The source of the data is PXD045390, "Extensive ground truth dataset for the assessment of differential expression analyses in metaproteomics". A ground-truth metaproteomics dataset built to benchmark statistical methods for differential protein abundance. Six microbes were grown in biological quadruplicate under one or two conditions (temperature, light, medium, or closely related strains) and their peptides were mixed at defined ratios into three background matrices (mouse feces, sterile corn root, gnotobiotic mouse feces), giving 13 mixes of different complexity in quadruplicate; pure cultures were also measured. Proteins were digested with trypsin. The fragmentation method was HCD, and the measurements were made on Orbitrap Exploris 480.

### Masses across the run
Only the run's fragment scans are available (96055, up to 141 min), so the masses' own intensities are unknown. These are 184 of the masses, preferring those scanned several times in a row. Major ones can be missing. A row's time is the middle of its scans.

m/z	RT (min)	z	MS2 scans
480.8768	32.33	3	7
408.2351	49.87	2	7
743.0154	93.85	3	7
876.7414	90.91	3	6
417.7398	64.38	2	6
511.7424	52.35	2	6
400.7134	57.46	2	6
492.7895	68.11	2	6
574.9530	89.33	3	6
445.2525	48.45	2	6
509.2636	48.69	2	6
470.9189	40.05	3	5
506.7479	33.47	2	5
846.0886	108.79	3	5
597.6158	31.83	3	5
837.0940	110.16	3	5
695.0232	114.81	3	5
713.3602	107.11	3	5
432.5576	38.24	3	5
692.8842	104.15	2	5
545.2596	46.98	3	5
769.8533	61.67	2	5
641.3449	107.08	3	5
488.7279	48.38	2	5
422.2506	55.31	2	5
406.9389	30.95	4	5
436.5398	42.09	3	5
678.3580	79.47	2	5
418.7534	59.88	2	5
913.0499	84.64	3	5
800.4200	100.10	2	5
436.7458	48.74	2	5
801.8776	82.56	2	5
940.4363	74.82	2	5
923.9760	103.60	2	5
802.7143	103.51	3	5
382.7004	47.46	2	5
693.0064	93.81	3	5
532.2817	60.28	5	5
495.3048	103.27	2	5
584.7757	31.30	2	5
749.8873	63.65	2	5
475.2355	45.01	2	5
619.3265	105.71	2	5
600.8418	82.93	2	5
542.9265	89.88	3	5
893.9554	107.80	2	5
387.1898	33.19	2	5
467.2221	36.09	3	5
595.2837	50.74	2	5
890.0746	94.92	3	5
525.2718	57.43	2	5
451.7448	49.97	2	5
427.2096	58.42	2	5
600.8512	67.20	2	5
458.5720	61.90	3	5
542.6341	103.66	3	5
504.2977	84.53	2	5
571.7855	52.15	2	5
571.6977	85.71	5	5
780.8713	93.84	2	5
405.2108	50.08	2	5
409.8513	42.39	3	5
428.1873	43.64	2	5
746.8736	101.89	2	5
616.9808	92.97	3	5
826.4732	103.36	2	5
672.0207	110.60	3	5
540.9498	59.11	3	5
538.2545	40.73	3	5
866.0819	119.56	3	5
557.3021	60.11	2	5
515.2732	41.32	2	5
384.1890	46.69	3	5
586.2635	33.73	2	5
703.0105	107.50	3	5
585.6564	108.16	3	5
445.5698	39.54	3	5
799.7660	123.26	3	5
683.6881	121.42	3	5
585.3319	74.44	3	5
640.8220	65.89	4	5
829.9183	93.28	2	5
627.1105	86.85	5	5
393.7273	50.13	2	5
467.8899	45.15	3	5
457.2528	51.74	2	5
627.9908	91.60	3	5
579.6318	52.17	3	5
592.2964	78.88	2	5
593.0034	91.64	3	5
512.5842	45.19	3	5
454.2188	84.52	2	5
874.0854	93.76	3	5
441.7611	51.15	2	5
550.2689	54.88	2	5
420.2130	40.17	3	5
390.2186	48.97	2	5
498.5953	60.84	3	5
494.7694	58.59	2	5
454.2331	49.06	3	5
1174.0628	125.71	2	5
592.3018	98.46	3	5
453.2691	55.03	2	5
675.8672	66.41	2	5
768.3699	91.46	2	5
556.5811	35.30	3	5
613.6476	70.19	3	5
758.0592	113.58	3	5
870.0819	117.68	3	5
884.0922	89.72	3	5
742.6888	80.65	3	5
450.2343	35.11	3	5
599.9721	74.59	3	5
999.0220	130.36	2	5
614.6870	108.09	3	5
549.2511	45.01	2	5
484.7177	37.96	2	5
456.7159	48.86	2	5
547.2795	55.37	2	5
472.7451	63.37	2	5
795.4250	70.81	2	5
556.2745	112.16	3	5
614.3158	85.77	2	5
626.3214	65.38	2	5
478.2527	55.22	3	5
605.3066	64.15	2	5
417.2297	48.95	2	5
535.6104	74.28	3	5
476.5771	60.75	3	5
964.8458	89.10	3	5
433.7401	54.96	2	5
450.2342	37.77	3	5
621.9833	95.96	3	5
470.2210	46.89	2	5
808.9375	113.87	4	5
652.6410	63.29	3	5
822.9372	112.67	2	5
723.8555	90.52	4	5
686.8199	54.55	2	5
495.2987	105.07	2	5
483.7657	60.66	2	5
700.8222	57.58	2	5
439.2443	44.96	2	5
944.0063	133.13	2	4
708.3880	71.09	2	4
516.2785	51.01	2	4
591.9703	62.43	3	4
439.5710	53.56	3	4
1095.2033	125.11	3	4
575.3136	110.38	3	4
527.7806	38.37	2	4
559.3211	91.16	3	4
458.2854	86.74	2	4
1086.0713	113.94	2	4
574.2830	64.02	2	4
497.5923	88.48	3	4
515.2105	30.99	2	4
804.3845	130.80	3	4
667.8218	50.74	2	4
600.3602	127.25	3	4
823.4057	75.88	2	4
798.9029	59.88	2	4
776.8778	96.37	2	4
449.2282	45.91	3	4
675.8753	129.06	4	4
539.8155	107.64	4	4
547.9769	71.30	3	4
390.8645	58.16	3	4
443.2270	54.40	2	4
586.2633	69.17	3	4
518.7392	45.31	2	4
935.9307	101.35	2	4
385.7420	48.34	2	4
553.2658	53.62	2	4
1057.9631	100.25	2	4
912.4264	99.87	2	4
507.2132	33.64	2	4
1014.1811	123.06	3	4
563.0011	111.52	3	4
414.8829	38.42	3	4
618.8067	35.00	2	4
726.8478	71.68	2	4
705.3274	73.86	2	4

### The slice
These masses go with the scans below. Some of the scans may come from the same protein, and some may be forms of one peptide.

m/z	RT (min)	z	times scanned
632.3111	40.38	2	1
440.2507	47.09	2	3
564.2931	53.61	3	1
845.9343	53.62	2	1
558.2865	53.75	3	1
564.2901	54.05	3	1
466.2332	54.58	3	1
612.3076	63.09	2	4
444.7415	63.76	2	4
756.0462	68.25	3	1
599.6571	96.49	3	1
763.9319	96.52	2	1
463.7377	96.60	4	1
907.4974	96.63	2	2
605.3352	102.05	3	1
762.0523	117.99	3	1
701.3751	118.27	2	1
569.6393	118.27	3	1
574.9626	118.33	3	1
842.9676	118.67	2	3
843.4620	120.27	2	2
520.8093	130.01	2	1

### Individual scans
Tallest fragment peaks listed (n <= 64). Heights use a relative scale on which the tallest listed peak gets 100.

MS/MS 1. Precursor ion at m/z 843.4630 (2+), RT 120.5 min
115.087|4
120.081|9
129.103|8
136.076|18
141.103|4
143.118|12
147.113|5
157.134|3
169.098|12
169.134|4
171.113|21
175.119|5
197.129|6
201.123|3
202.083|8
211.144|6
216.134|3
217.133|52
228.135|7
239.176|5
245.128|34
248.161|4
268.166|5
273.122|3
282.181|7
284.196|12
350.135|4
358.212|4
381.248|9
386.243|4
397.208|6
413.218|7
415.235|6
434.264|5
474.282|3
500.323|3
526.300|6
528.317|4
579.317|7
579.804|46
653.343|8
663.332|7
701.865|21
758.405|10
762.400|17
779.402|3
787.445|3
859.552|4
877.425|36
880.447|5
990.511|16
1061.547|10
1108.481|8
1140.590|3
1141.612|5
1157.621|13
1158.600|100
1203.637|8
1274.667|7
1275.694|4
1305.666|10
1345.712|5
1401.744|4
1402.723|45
Rank 1: GLLPFPAIN[Deamidated]VNDSVTK (99%)
Fragment annotation: y11 1158.600, int. PF-28 217.133, y11^2 579.804, y13 1402.723, y8 877.425, int. PF 245.128, y13^2 701.865, b2 171.113, y7 762.400, y9 990.511, a2 143.118, int. PA 169.098, b3 284.196, y14^2 758.405, y12 1305.666, y10 1061.547, b4 381.248, imm F 120.081, y12^2 653.343, y1-18 129.103, y6 663.332, int. PFPA 413.218, int. PAI 282.181, int. PAIN[Deamidated] 397.208, int. PFPAI 526.300, int. LP 211.144, y1 147.113, y4 434.264, y2 248.161, b5 528.317, int. LPF 358.212, int. PA-28 141.103, int. VT 201.123, y11-18 1140.590, a5 500.323

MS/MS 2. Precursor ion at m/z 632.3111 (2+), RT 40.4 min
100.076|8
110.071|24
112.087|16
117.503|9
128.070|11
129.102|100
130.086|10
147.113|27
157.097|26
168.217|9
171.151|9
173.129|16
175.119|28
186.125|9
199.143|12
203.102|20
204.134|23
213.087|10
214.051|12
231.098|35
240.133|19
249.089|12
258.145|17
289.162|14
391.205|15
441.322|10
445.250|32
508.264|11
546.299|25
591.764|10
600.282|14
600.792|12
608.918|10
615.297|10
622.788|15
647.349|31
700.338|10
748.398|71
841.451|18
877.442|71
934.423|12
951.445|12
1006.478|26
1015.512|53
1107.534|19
Rank 1: GVTEETTTGVNR (99%)
Fragment annotation: a2 129.102, y7 748.398, y8 877.442, int. TE 231.098, y4 445.250, y6 647.349, y1 175.119, y9 1006.478, b2 157.097, y5 546.299, int. TT 203.102, b3-18 240.133, y10 1107.534, b3 258.145, imm R-17 112.087, y2 289.162, int. TE-18 213.087

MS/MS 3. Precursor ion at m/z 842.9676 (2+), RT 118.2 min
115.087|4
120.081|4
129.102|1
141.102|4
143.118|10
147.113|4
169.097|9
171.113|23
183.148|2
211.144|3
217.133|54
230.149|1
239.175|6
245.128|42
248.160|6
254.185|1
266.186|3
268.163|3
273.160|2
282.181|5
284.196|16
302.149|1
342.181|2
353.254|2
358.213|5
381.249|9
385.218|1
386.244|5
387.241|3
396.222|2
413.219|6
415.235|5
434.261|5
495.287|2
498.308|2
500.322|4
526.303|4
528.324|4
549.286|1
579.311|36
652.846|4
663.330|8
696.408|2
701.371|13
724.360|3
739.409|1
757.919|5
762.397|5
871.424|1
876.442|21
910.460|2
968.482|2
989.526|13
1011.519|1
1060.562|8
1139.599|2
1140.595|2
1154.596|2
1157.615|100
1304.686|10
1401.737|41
Compared with scan 1, this peptide measures about 0.99 Da lighter. Shared peaks include that scan's b2, b3, b4, y1, y2, y4, y6 and y7. Shifted by that mass, divided by the ion's charge: that scan's y8 to 876.442, y9 to 989.526, y10 to 1060.562, y11 to 1157.615, y11^2 to 579.311.
Rank 1: GLLPFPAINVNDSVTK (99%)
Fragment annotation: y11 1157.615, int. PF-28 217.133, int. PF 245.128, y13 1401.737, y11^2 579.311, b2 171.113, y8 876.442, b3 284.196, y9 989.526, y13^2 701.371, a2 143.118, y12 1304.686, int. PA 169.097, b4 381.249, y6 663.330, y10 1060.562, y2 248.160, int. PFPA 413.219, y4 434.261, y7 762.397, int. LPF 358.213, int. PAI 282.181, y14^2 757.919, imm F 120.081, y12^2 652.846, int. PFPAI 526.303, y1 147.113, int. PA-28 141.102, int. LP 211.144, b3-18 266.186, y11-17 1140.595, a4 353.254, y11-18 1139.599, int. LP-28 183.148, int. PAIN 396.222, b7 696.408, int. PFP 342.181, y2-18 230.149, y1-18 129.102, y5 549.286

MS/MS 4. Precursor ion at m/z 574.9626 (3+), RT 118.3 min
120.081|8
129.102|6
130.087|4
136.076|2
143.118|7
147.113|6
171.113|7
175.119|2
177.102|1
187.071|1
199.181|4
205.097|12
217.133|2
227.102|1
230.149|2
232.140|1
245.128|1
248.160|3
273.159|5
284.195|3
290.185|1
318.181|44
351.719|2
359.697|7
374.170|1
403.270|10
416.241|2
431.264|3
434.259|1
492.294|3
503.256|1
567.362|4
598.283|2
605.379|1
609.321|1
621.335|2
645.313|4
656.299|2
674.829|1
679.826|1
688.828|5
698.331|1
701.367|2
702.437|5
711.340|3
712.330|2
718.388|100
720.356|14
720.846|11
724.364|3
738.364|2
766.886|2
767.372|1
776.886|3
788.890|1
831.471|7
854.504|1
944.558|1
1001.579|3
Rank 1: GLLPFPAINVNDSVTK with a calcium ion in place of two protons (+37.947 Da) (unlocalised) (40%)
Fragment annotation: imm F 120.081, a2 143.118, b2 171.113, y1 147.113, y1-18 129.102, y1-17 130.087, y2 248.160, y13-18^2 711.340, y14^2 776.886, b3 284.195, y11^2 598.283, y2-18 230.149, y4 434.259

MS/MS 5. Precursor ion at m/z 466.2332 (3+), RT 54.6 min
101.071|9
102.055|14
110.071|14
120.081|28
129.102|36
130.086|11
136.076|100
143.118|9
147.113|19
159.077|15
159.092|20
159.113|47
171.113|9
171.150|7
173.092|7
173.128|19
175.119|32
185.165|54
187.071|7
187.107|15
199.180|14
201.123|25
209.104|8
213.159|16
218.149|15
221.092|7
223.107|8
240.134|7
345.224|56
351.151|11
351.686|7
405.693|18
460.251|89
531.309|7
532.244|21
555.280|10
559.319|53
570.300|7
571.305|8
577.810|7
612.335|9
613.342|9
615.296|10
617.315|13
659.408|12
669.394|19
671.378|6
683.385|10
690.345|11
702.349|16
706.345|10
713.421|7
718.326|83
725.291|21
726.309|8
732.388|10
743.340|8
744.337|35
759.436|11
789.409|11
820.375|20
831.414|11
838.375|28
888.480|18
Rank 1: YGC[Carbamidomethyl]KESLVDGIR (99%)
Fragment annotation: imm Y 136.076, y4 460.251, y3 345.224, y5 559.319, y1 175.119, b7 838.375, b6 725.291, y8 888.480, imm E 102.055, y11^2 617.315, y7 759.436, b2 221.092

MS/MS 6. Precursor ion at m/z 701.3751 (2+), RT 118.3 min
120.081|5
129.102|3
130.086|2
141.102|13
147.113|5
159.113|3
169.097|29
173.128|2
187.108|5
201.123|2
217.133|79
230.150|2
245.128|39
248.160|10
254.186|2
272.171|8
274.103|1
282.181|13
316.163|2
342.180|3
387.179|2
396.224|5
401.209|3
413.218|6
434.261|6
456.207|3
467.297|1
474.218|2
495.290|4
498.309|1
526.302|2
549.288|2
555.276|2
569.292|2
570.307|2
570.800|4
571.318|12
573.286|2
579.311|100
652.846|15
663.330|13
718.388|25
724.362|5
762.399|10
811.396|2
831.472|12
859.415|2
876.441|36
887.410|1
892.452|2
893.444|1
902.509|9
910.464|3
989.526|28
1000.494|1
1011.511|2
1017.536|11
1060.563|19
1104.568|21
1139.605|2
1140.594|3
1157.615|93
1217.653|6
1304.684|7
Relative to scan 3, the neutral mass is about 283.18 Da lighter. Recurring here: scan 3's y7, y8, y9, y10, y11, y11^2, y12 and y12^2. Shifted by that mass: scan 3's b7 to 413.218 (b4 here).
Rank 1: PFPAINVNDSVTK (99%)
Fragment annotation: y11^2 579.311, y11 1157.615, a2 217.133, b2 245.128, y8 876.441, int. PA 169.097, y9 989.526, y10 1060.563, y12^2 652.846, int. PAI 282.181, y6 663.330, int. PA-28 141.102, y7 762.399, y2 248.160, y12 1304.684, y4 434.261, b4 413.218, y1 147.113, imm F 120.081, int. SV 187.108, int. PAIN 396.224, int. PAINV 495.290, y11-17^2 570.800, y11-17 1140.594, y1-18 129.102, int. SV-28 159.113, b3 342.180, b5 526.302, int. VT-28 173.128, y11-18 1139.605, y11-18^2 570.307, int. VT 201.123, y5 549.288, int. FPA 316.163, y8-17 859.415, y2-18 230.150, y1-17 130.086, a5 498.309

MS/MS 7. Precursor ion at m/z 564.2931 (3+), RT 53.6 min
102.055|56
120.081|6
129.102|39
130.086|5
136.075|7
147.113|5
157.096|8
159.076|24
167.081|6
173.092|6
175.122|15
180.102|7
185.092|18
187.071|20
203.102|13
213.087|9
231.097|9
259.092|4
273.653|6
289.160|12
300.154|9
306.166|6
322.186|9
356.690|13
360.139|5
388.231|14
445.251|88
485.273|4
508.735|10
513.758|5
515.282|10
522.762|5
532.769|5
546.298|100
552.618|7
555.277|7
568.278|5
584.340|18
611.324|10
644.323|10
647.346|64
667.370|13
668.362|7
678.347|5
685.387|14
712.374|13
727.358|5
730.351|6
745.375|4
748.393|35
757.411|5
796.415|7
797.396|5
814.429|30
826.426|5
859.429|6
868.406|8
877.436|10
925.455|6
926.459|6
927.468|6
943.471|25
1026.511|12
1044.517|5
Relative to scan 2, this peptide measures about 427.25 Da heavier. Shared peaks include scan 2's y2, y4, y5, y6, y7 and y8. Shifted by that mass: scan 2's b2 to 584.340 (b6 here), b3 to 685.387 (b7 here).
Rank 1: DAIKGVTEETTTGVNR (99%)
Fragment annotation: y5 546.298, y4 445.251, y6 647.346, imm E 102.055, int. GV-28 129.102, y7 748.393, b8 814.429, b9 943.471, a2 159.076, b2 187.071, b6 584.340, int. TT-18 185.092, b7 685.387, y3 388.231, b7-18 667.370, int. TT 203.102, y2 289.160, b10-18 1026.511, y8 877.436, b3 300.154, int. TE 231.097, int. TE-18 213.087, int. GV 157.096, b8-18 796.415, b7-17 668.362, b9-18 iso2 927.468, y8-18 859.429, b9-18 iso1 926.459, b9-18 925.455, y5^2 273.653, b8-17 797.396, b10-18^2 513.758, int. TEE 360.139, b10^2 522.762, b10 1044.517, b5 485.273, int. EE 259.092

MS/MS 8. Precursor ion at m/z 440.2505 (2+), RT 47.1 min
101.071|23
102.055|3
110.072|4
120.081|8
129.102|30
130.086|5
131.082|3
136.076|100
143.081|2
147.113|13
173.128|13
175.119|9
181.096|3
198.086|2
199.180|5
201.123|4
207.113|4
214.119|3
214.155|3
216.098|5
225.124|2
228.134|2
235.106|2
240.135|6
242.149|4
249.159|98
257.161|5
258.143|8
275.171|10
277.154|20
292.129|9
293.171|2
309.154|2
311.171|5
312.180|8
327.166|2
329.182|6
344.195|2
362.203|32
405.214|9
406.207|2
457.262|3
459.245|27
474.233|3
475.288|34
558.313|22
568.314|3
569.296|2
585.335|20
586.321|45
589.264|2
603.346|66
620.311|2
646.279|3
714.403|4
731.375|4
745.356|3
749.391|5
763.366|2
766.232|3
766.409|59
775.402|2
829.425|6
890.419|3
Rank 1: LYQLSQK (99%)
Fragment annotation: imm Y 136.076, a2 249.159, y5 603.346, y6 766.409, y5-17 586.321, y4 475.288, y3 362.203, y1-18 129.102, imm Q 101.071, b2 277.154, y5-18 585.335, int. LS-28 173.128, y1 147.113, y2 275.171, int. YQ 292.129, b3 405.214, y2-17 258.143, int. SQ 216.098, y1-17 130.086, y2-18 257.161, int. QL 242.149, int. LS 201.123, int. QL-28 214.155, y5-18^2 293.171, int. SQ-18 198.086, y3-18 344.195
Apparently also in the isolation window: EKAYDGVVFHR/3 at m/z 440.89, with y1 175.119, y2 312.180, b3 329.182, y3 459.245, y4 558.313, y6 714.403, b7 763.366, y7 829.425

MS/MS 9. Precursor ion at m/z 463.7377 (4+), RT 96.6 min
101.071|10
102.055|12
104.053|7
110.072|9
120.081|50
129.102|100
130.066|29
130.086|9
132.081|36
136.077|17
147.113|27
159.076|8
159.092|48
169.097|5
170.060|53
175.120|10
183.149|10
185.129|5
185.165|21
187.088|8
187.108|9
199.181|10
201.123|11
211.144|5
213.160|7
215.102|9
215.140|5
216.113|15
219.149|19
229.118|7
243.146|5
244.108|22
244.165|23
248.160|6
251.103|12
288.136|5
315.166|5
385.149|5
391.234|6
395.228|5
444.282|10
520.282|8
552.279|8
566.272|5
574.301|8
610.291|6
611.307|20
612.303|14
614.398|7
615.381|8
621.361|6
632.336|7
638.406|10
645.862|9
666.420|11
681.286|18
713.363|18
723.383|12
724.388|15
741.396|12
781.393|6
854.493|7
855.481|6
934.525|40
Rank 1: WTNVKPQVDLIEFPK with a calcium ion in place of two protons (+37.947 Da) (unlocalised) (75%)
Fragment annotation: y1-18 129.102, imm F 120.081, imm W 159.092, y1 147.113, y2 244.165, y10^2 612.303, imm E 102.055, imm Q 101.071, y1-17 130.086, y4 520.282, b10^2 610.291, y3 391.234, b3-17 385.149, b2 288.136, int. TNV 315.166

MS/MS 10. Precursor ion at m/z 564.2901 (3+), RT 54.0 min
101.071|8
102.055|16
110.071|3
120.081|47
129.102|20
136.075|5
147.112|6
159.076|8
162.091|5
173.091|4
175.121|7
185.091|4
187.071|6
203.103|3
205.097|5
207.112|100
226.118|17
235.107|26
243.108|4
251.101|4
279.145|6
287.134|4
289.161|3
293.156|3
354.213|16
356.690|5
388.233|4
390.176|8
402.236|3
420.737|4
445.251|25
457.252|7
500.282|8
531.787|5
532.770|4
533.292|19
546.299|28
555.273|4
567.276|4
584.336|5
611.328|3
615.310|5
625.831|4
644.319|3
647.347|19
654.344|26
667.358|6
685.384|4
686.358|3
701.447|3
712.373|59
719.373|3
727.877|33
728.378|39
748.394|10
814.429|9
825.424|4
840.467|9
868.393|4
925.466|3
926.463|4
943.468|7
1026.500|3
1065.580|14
The same precursor as scan 7 and at about the same time. Shared peaks include scan 7's b8, b9, y2, y3, y4, y5, y6 and y7.
Rank 1: DAIKGVTEETTTGVNR (99%)
Fragment annotation: y5 546.299, y4 445.251, y6 647.347, imm E 102.055, y7 748.394, b8 814.429, a2 159.076, y1 175.121, b9 943.468, b2 187.071, b6 584.336, b7 685.384, y3 388.233, b9-18 925.466, y2 289.161, b10-18 1026.500

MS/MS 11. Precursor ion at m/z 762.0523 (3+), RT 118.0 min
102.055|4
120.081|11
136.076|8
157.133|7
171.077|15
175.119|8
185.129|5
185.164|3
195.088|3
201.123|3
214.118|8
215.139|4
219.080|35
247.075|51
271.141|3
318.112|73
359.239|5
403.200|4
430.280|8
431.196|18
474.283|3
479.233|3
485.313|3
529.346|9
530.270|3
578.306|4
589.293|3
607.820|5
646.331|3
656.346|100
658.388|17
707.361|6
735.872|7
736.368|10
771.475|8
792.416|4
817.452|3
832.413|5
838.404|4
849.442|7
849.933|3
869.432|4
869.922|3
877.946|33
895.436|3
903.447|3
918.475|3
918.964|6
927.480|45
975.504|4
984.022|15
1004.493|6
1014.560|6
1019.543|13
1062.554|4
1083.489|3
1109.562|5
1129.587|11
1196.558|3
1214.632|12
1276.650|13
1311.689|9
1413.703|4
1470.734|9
Rank 1: DMAIVGNIGHFDNEIEVAALR (99%)
Fragment annotation: y18^3 656.346, b3 318.112, b2 247.075, y17^2 927.480, a2 219.080, y16^2 877.946, b4 431.196, y6 658.388, y18^2 984.022, y11 1276.650, y19^2 1019.543, imm F 120.081, y10 1129.587, y13^2 iso1 736.368, y5 529.346, y13 1470.734, y1 175.119, y4 430.280, y7 771.475, int. AI-28 157.133, y13^2 735.872, y15^2 849.442, y17-17^2 918.964, y9 1014.560, y12^2 707.361, int. AI 185.129, y3 359.239, a4 403.200, y16-17^2 869.432, y18-17^2 975.504, imm E 102.055, y14^2 792.416, y12 1413.703, int. VGN 271.141, y17-18^2 918.475, b5 530.270, int. GH 195.088
Apparently also in the isolation window: VNPPITAWGDLWR/2 at m/z 762.90, with b2 214.118, y3 474.283, y5 646.331, y6 832.413, y7 903.447, y8 1004.493, y10 1214.632, y11 1311.689

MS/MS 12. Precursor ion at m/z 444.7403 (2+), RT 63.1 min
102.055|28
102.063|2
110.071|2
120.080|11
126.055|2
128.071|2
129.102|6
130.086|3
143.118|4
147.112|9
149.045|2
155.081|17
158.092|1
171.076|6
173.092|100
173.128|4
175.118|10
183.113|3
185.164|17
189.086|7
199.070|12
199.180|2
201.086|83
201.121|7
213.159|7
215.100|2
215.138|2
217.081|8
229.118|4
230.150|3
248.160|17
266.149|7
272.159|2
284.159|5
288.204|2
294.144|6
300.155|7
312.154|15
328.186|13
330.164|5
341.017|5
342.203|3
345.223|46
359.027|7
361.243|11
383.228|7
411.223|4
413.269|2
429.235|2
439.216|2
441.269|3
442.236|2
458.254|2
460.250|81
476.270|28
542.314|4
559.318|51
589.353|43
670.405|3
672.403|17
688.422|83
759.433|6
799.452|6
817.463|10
Relative to scan 5, this peptide measures about 508.21 Da lighter. The peaks in common include that scan's y1, y3, y4, y5 and y7. Moved by the same mass: scan 5's b6 to 217.081 (b2 here), b7 to 330.164 (b3 here).
Rank 1: ESLVDGIR (99%)
Fragment annotation: y4 460.250, y5 559.318, y3 345.223, a1 102.055, y6 672.403, b3-18 312.154, int. LVD 328.186, b2-18 199.070, y1 175.118, b2 217.081, a2 189.086, y7 759.433, b3 330.164, b4-18 411.223, y2 288.204, b4 429.235, y4-18 442.236, y1-17 158.092

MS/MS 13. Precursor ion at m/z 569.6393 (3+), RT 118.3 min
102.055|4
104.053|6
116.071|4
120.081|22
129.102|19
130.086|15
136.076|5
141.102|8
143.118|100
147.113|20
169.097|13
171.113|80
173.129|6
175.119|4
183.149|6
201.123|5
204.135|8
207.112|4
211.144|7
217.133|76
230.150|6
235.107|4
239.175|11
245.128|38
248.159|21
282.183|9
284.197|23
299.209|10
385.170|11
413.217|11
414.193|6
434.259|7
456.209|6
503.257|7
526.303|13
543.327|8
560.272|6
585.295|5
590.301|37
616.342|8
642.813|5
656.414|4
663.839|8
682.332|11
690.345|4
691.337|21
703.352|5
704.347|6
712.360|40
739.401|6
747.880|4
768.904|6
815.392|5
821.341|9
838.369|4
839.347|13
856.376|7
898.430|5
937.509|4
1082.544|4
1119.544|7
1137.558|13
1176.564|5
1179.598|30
Against scan 3, the neutral mass is about 21.98 Da heavier. The peaks in common include scan 3's b2, b3, y1, y2 and y4. Moved by the same mass, divided by the ion's charge: that scan's y8 to 898.430, y10 to 1082.544, y11 to 1179.598, y11^2 to 590.301, y12^2 to 663.839.
Rank 1: GLLPFPAINVNDSVTK + a sodium ion in place of a proton (+21.982 Da) (site open) (90%)
Fragment annotation: a2 143.118, b2 171.113, int. PF-28 217.133, y13^2 712.360, int. PF 245.128, y11^2 590.301, y11 1179.598, b3 284.197, imm F 120.081, y2 248.159, y1 147.113, y1-18 129.102, y1-17 130.086, int. PA 169.097, int. PFPAI 526.303, int. PFPA 413.217, int. PAI 282.183, y12^2 663.839, int. PA-28 141.102, y4 434.259, int. LP 211.144, y2-18 230.150, y14^2 768.904, int. VT-28 173.129, int. LP-28 183.149, y8 898.430, int. VT 201.123, y13-18^2 703.352, y10 1082.544, y2-17^2 116.071

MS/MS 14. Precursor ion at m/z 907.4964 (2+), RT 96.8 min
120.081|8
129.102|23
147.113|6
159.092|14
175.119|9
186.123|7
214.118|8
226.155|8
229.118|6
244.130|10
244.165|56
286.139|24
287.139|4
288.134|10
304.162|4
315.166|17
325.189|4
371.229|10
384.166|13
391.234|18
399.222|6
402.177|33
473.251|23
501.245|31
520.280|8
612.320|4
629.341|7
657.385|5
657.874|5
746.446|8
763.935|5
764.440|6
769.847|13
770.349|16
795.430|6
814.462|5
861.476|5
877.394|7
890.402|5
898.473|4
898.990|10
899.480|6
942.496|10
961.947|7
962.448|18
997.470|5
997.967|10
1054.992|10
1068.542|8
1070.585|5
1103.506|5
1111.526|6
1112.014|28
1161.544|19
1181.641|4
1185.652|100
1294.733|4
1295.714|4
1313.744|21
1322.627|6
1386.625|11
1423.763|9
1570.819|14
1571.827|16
Rank 1: WTNVKPQVDLIEFPK (99%)
Fragment annotation: y10 1185.652, y2 244.165, b3 402.177, b4 501.245, a4 473.251, y1-18 129.102, y11 1313.744, y3 391.234, int. TNV 315.166, b13 iso1 1571.827, imm W 159.092, b13 1570.819, b3-18 384.166, b2 288.134, prec-17^2 898.990, b12 1423.763, b9 1068.542, y4 520.280, imm F 120.081, int. NV 214.118, y6 746.446, y2-18 226.155, int. NV-28 186.123, b5 629.341, y13^2 iso1 764.440, y1 147.113, int. DL 229.118, y9-18 1070.585, y14^2 814.462, y11^2 657.385, y7 861.476, y13^2 763.935, b5-17 612.320, int. PQV 325.189, b10 1181.641, b11 1294.733

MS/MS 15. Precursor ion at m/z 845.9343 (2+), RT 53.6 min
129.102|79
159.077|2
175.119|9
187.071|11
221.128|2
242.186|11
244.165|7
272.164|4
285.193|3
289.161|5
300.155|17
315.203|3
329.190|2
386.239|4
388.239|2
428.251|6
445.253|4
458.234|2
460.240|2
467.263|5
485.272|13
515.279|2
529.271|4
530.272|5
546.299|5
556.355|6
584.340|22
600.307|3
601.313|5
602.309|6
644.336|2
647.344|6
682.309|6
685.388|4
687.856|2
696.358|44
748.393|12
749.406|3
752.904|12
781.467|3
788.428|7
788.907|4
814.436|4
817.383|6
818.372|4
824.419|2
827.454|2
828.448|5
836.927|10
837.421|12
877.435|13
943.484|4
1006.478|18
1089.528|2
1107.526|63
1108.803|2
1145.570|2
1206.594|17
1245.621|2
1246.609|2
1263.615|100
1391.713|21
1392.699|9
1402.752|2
Same neutral mass as scan 7, in a different charge state and at about the same time. Shared peaks include scan 7's b7, b8, y2, y4, y5, y6, y7 and y8.
Rank 1: DAIKGVTEETTTGVNR (99%)
Fragment annotation: y12 1263.615, y10 1107.526, y13^2 696.358, b6 584.340, y13 1391.713, y9 1006.478, y11 1206.594, b3 300.155, y8 877.435, b5 485.272, y7 748.393, y14^2 752.904, prec-17^2 837.421, b2 187.071, int. IK 242.186, prec-18^2 836.927, y1 175.119, y15^2 788.428, b4 428.251, y6 647.344, y2 289.161, b5-18 467.263, y5 546.299, y4 445.253, a3 272.164, y5-17 529.271, int. KGVT 386.239, b7 685.388, b8 814.436, int. KGV 285.193, b12 1246.609, a2 159.077, b11 1145.570

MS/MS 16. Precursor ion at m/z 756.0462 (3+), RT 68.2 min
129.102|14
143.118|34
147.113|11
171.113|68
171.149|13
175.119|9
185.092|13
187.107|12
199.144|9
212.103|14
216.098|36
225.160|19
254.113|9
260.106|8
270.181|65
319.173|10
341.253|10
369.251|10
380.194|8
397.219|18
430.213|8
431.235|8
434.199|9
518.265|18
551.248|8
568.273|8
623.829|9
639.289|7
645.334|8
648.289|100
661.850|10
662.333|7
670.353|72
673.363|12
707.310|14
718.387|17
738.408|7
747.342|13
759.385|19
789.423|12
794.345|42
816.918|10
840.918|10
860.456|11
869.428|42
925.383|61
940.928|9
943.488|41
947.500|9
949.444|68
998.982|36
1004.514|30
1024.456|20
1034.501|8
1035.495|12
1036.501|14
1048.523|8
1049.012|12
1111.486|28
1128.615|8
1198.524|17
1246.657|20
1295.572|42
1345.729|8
Rank 1: VAVVC[Carbamidomethyl]GYGDVGK[Carbamidomethyl]GSAASLSGAGAR (75%)
Fragment annotation: b2 171.113, y20^2 949.444, b3 270.181, y19^2 869.428, y21^2 998.982, int. GSA 216.098, a2 143.118, y12 1004.514, y14 1246.657, y17^2 759.385, y6 518.265, y8 718.387, int. VV-28 171.149, y15^2 673.363, y9 789.423, y10 860.456, a4 341.253, y18^2 840.918, b4 369.251, y20-17^2 940.928, y14^2 623.829, y1 175.119, int. VV 199.144, y11 947.500, int. AVVC[Carbamidomethyl] 430.213, y15 1345.729, y22^2 1048.523, int. VC[Carbamidomethyl] 260.106, y5 431.235

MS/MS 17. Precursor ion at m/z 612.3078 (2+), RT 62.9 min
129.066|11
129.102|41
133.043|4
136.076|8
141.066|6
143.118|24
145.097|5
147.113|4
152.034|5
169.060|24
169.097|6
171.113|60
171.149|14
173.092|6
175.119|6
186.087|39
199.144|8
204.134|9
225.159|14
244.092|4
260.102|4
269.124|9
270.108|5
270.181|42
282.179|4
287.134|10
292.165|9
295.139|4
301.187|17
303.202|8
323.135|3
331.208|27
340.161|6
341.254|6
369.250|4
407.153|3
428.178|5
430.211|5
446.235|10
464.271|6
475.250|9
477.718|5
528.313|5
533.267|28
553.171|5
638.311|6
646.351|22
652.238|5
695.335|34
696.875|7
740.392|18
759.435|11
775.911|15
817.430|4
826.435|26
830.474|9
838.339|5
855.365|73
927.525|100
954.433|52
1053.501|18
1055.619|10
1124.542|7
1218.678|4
Rank 1: VAVVC[Carbamidomethyl]GYGDVGK (99%)
Fragment annotation: y8 855.365, b2 171.113, y9 954.433, b3 270.181, y1-18 129.102, y7 695.335, a2 143.118, y10 1053.501, y5 475.250, y2 204.134, y3 303.202, imm Y 136.076, y11 1124.542, y6 638.311, a4 341.254, y8-17 838.339, int. AVVC[Carbamidomethyl] 430.211, y9^2 477.718, b4 369.250, imm C(cam) 133.043, y1 147.113

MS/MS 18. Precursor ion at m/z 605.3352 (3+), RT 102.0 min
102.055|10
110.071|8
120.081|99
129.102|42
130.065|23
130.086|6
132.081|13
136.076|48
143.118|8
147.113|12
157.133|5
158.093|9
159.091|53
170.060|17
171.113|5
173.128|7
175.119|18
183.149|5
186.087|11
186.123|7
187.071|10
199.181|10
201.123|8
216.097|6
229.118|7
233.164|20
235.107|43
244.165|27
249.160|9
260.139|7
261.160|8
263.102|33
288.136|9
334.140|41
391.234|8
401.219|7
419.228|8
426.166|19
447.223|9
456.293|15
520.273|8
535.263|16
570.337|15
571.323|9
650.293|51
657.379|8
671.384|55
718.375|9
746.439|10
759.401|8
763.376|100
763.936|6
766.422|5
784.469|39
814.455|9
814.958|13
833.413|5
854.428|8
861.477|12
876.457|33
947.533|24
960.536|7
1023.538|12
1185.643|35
Same neutral mass as scan 14, in a different charge state, but 5 min later. Recurring here: that scan's y3, y4, y6, y7, y10, y11^2, y13^2 and y14^2.
Rank 1: WTNVKPQVDLIEFPK (99%)
Fragment annotation: imm F 120.081, imm W 159.091, y1-18 129.102, y10 1185.643, y2 244.165, y14^2 iso1 814.958, y7 861.477, y1 147.113, imm E 102.055, y6 746.439, y14^2 814.455, b2 288.136, y3 391.234, y11^2 657.379, y4 520.273, y8 960.536, a2 260.139, y13^2 763.936, y1-17 130.086
Apparently also in the isolation window: DFYLTNPIAR/2 at m/z 605.31, with y1 175.119, b2 263.102, b3 426.166, y4 456.293, y5 570.337, y6 671.384, y7 784.469, y8 947.533

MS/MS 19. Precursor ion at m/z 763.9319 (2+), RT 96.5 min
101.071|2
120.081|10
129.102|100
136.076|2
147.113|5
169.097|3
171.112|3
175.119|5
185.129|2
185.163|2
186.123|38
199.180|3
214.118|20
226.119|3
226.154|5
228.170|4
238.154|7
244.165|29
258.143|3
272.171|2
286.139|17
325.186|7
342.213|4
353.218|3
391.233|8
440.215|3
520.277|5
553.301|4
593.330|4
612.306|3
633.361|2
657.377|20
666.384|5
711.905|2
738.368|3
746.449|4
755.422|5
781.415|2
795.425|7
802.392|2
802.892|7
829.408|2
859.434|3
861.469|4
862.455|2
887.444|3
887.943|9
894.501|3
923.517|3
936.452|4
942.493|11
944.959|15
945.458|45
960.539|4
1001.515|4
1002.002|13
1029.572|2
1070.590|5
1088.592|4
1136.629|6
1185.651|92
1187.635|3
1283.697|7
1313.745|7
Compared with scan 14, the neutral mass is about 287.13 Da lighter. Shared peaks include scan 14's y2, y3, y4, y6, y7, y10, y11 and y11^2. Shifted by that mass: that scan's b4 to 214.118 (b2 here), b5 to 342.213 (b3 here), b9 to 781.415 (b7 here), b10 to 894.501 (b8 here), b12 to 1136.629 (b10 here).
Rank 1: NVKPQVDLIEFPK (99%)
Fragment annotation: y1-18 129.102, y10 1185.651, a2 186.123, y2 244.165, y11^2 657.377, b2 214.118, imm F 120.081, y3 391.233, b11 1283.697, b3-17 325.186, y11 1313.745, b10 1136.629, y2-18 226.154, y1 147.113, prec-17^2 755.422, y9-18 1070.590, int. PQVDLI 666.384, y4 520.277, y10^2 593.330, y6 746.449, int. VK 228.170, y7 861.469, y8 960.539, y9 1088.592, b3 342.213, int. PQVDL 553.301, int. PQVD 440.215, b8 894.501, int. PQ 226.119, y5 633.361, b7 781.415, imm Q 101.071

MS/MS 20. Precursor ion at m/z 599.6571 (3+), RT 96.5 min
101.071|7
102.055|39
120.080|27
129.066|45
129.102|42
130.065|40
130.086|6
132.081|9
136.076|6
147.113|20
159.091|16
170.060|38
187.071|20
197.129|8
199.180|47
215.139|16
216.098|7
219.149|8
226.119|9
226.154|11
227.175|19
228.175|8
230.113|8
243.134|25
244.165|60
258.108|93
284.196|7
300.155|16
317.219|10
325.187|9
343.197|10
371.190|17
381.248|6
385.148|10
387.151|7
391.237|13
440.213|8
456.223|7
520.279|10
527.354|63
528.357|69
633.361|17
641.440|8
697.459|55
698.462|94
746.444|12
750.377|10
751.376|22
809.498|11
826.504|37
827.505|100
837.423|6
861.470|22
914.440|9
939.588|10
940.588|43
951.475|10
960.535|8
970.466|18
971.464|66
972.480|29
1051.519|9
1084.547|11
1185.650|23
Compared with scan 14, this peptide measures about 17.03 Da lighter. The peaks in common include that scan's y1, y2, y3, y4, y6, y7 and y10. Shifted by that mass: that scan's b3 to 385.148, b9 to 1051.519.
Rank 1: WTN[Ammonia-loss]VKPQVDLIEFPK (70%)
Fragment annotation: y2 244.165, y1-18 129.102, imm E 102.055, imm F 120.080, y10 1185.650, y7 861.470, y1 147.113, y5 633.361, imm W 159.091, y3 391.237, y6 746.444, y2-18 226.154, y4 520.279, b3 385.148, b9 1051.519, y8 960.535, imm Q 101.071, b7 837.423, y1-17 130.086

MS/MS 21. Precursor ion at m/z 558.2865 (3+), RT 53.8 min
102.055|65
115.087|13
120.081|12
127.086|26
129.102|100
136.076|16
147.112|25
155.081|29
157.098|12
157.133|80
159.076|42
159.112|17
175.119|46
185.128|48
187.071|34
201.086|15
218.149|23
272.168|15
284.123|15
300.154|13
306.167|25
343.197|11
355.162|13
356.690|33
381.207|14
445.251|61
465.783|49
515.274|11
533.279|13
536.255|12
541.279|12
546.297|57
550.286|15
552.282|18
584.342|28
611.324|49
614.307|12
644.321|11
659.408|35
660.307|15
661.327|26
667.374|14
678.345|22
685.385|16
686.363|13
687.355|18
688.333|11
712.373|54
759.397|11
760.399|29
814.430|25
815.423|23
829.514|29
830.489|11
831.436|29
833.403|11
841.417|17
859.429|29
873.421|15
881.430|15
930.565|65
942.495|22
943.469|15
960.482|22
Compared with scan 10, the neutral mass is about 18.01 Da lighter. Recurring here: that scan's b2, b6, b7, b8, b9, y1, y4 and y5.
Rank 1: DAIKGVTEETT[Dehydrated]TGVNR (55%); else DAIKGVTEET[Dehydrated]TTGVNR (30%)
Positional isomers that this scan does not fully resolve.
Fragment annotation under the best match: imm E 102.055, y4 445.251, y5 546.297, y7-18 712.373, y6-18 611.324, y1 175.119, a2 159.076, b2 187.071, y7-18^2 356.690, y8 859.429, b6 584.342, b8 814.430, y6-18^2 306.167, y13-18^2 678.345, prec-18^3 552.282, y13^2 687.355, y8-18 841.417, b7 685.385, b9 943.469, b7-18 667.374, b3 300.154, y12-18^2 614.307, y10-18^2 536.255, b7^2 343.197

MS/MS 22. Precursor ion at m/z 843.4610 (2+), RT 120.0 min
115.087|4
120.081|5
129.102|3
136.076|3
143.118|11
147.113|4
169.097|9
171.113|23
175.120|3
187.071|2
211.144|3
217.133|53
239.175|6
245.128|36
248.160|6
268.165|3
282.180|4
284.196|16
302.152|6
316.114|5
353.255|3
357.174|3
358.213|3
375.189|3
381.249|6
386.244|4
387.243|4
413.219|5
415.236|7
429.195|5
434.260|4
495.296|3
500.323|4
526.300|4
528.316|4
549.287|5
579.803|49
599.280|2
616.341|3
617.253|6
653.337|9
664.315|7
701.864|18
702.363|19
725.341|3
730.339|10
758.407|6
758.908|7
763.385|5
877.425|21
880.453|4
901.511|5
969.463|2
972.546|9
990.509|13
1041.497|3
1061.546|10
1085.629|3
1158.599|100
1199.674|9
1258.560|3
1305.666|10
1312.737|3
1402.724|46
Same precursor as scan 1. A modification may sit on another residue here, which would move the fragments between the two sites. The peaks in common include that scan's y10, y11, y11^2, y12, y12^2, y13, y13^2 and y14^2.
Rank 1: GLLPFPAINVN[Deamidated]DSVTK (99%)
Fragment annotation: y11 1158.599, int. PF-28 217.133, y11^2 579.803, y13 1402.724, int. PF 245.128, b2 171.113, y8 877.425, y13^2 iso1 702.363, y13^2 701.864, b3 284.196, y9 990.509, a2 143.118, y12 1305.666, y10 1061.546, int. PA 169.097, y12^2 653.337, y14^2 iso1 758.908, y6 664.315, y2 248.160, b4 381.249, y14^2 758.407, int. PFPA 413.219, y7 763.385, imm F 120.081, y5 549.287, int. PAI 282.180, b5 528.316, int. PFPAI 526.300, a5 500.323, y1 147.113, y4 434.260, int. LPF 358.213, int. LP 211.144, int. PAINV 495.296, y1-18 129.102, a4 353.255

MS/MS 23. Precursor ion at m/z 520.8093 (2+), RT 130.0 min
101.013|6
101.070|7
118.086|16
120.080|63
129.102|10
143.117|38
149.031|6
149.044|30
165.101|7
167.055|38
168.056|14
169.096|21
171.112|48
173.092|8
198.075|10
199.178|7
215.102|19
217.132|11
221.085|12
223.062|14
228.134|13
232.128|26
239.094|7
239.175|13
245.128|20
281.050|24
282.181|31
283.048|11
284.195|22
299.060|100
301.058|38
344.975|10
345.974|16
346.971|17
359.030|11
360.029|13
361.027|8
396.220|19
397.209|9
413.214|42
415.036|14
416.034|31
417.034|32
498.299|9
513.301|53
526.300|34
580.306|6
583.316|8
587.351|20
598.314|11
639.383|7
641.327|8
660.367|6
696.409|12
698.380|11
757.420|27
Compared with scan 3, this peptide measures about 644.32 Da lighter. Shared peaks include scan 3's b2, b3 and b7. Moved by the same mass: that scan's y8 to 232.128 (y2 here), y11 to 513.301 (y5 here), y12 to 660.367 (y6 here), y13 to 757.420 (y7 here).
Rank 1: GLLPFPAINV (99%)
Fragment annotation: imm F 120.080, y5 513.301, b2 171.112, int. PFPA 413.214, a2 143.117, int. PFPAI 526.300, int. PAI 282.181, y7 757.420, y2 232.128, b3 284.195, int. PAIN 396.220, y2-17 215.102, y1 118.086, b7 696.409, y6 660.367

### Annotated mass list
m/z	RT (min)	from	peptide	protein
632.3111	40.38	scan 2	GVTEETTTGVNR	ahcY
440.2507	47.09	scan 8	LYQLSQK	ahcY
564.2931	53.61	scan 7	DAIKGVTEETTTGVNR	ahcY
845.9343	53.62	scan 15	DAIKGVTEETTTGVNR	ahcY
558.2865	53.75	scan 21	DAIKGVTEETT[Dehydrated]TGVNR (site uncertain)	ahcY
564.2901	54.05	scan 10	DAIKGVTEETTTGVNR	ahcY
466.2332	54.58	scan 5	YGC[Carbamidomethyl]KESLVDGIR	ahcY
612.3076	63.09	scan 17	VAVVC[Carbamidomethyl]GYGDVGK	ahcY
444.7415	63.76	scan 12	ESLVDGIR	ahcY
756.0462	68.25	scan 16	VAVVC[Carbamidomethyl]GYGDVGK[Carbamidomethyl]GSAASLSGAGAR (uncertain)	ahcY, if the peptide is right
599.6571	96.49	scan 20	WTN[Ammonia-loss]VKPQVDLIEFPK (uncertain)	ahcY, if the peptide is right
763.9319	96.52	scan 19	NVKPQVDLIEFPK	ahcY
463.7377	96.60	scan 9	WTNVKPQVDLIEFPK with a calcium ion in place of two protons (+37.947 Da) (unlocalised) (uncertain)	ahcY, if the peptide is right
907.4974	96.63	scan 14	WTNVKPQVDLIEFPK	ahcY
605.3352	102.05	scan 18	WTNVKPQVDLIEFPK	ahcY
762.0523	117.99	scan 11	DMAIVGNIGHFDNEIEVAALR	ahcY
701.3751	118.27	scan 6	PFPAINVNDSVTK	ahcY
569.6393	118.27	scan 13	GLLPFPAINVNDSVTK and a sodium ion in place of a proton (+21.982 Da), position not fixed by the fragments	ahcY
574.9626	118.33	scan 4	GLLPFPAINVNDSVTK plus a calcium ion in place of two protons (+37.947 Da), site not determined (only a guess)	ahcY, if the peptide is right
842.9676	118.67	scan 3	GLLPFPAINVNDSVTK	ahcY
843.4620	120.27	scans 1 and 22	GLLPFPAIN[Deamidated]VNDSVTK	ahcY
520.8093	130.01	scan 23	GLLPFPAINV	ahcY

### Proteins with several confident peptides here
- Scans 1, 2, 3, 5, 6, 7, 8, 10, 11, 12, 13, 14, 15, 17, 18, 19, 21, 22 and 23: 12 peptides of Adenosylhomocysteinase (ahcY, Q1MNC6, Rhizobium johnstonii). These scans cover residues 184-222, 229-240, 251-262, 328-348 and 352-366 of its 466 residues. Scans 4, 9, 16 and 20 may belong here too.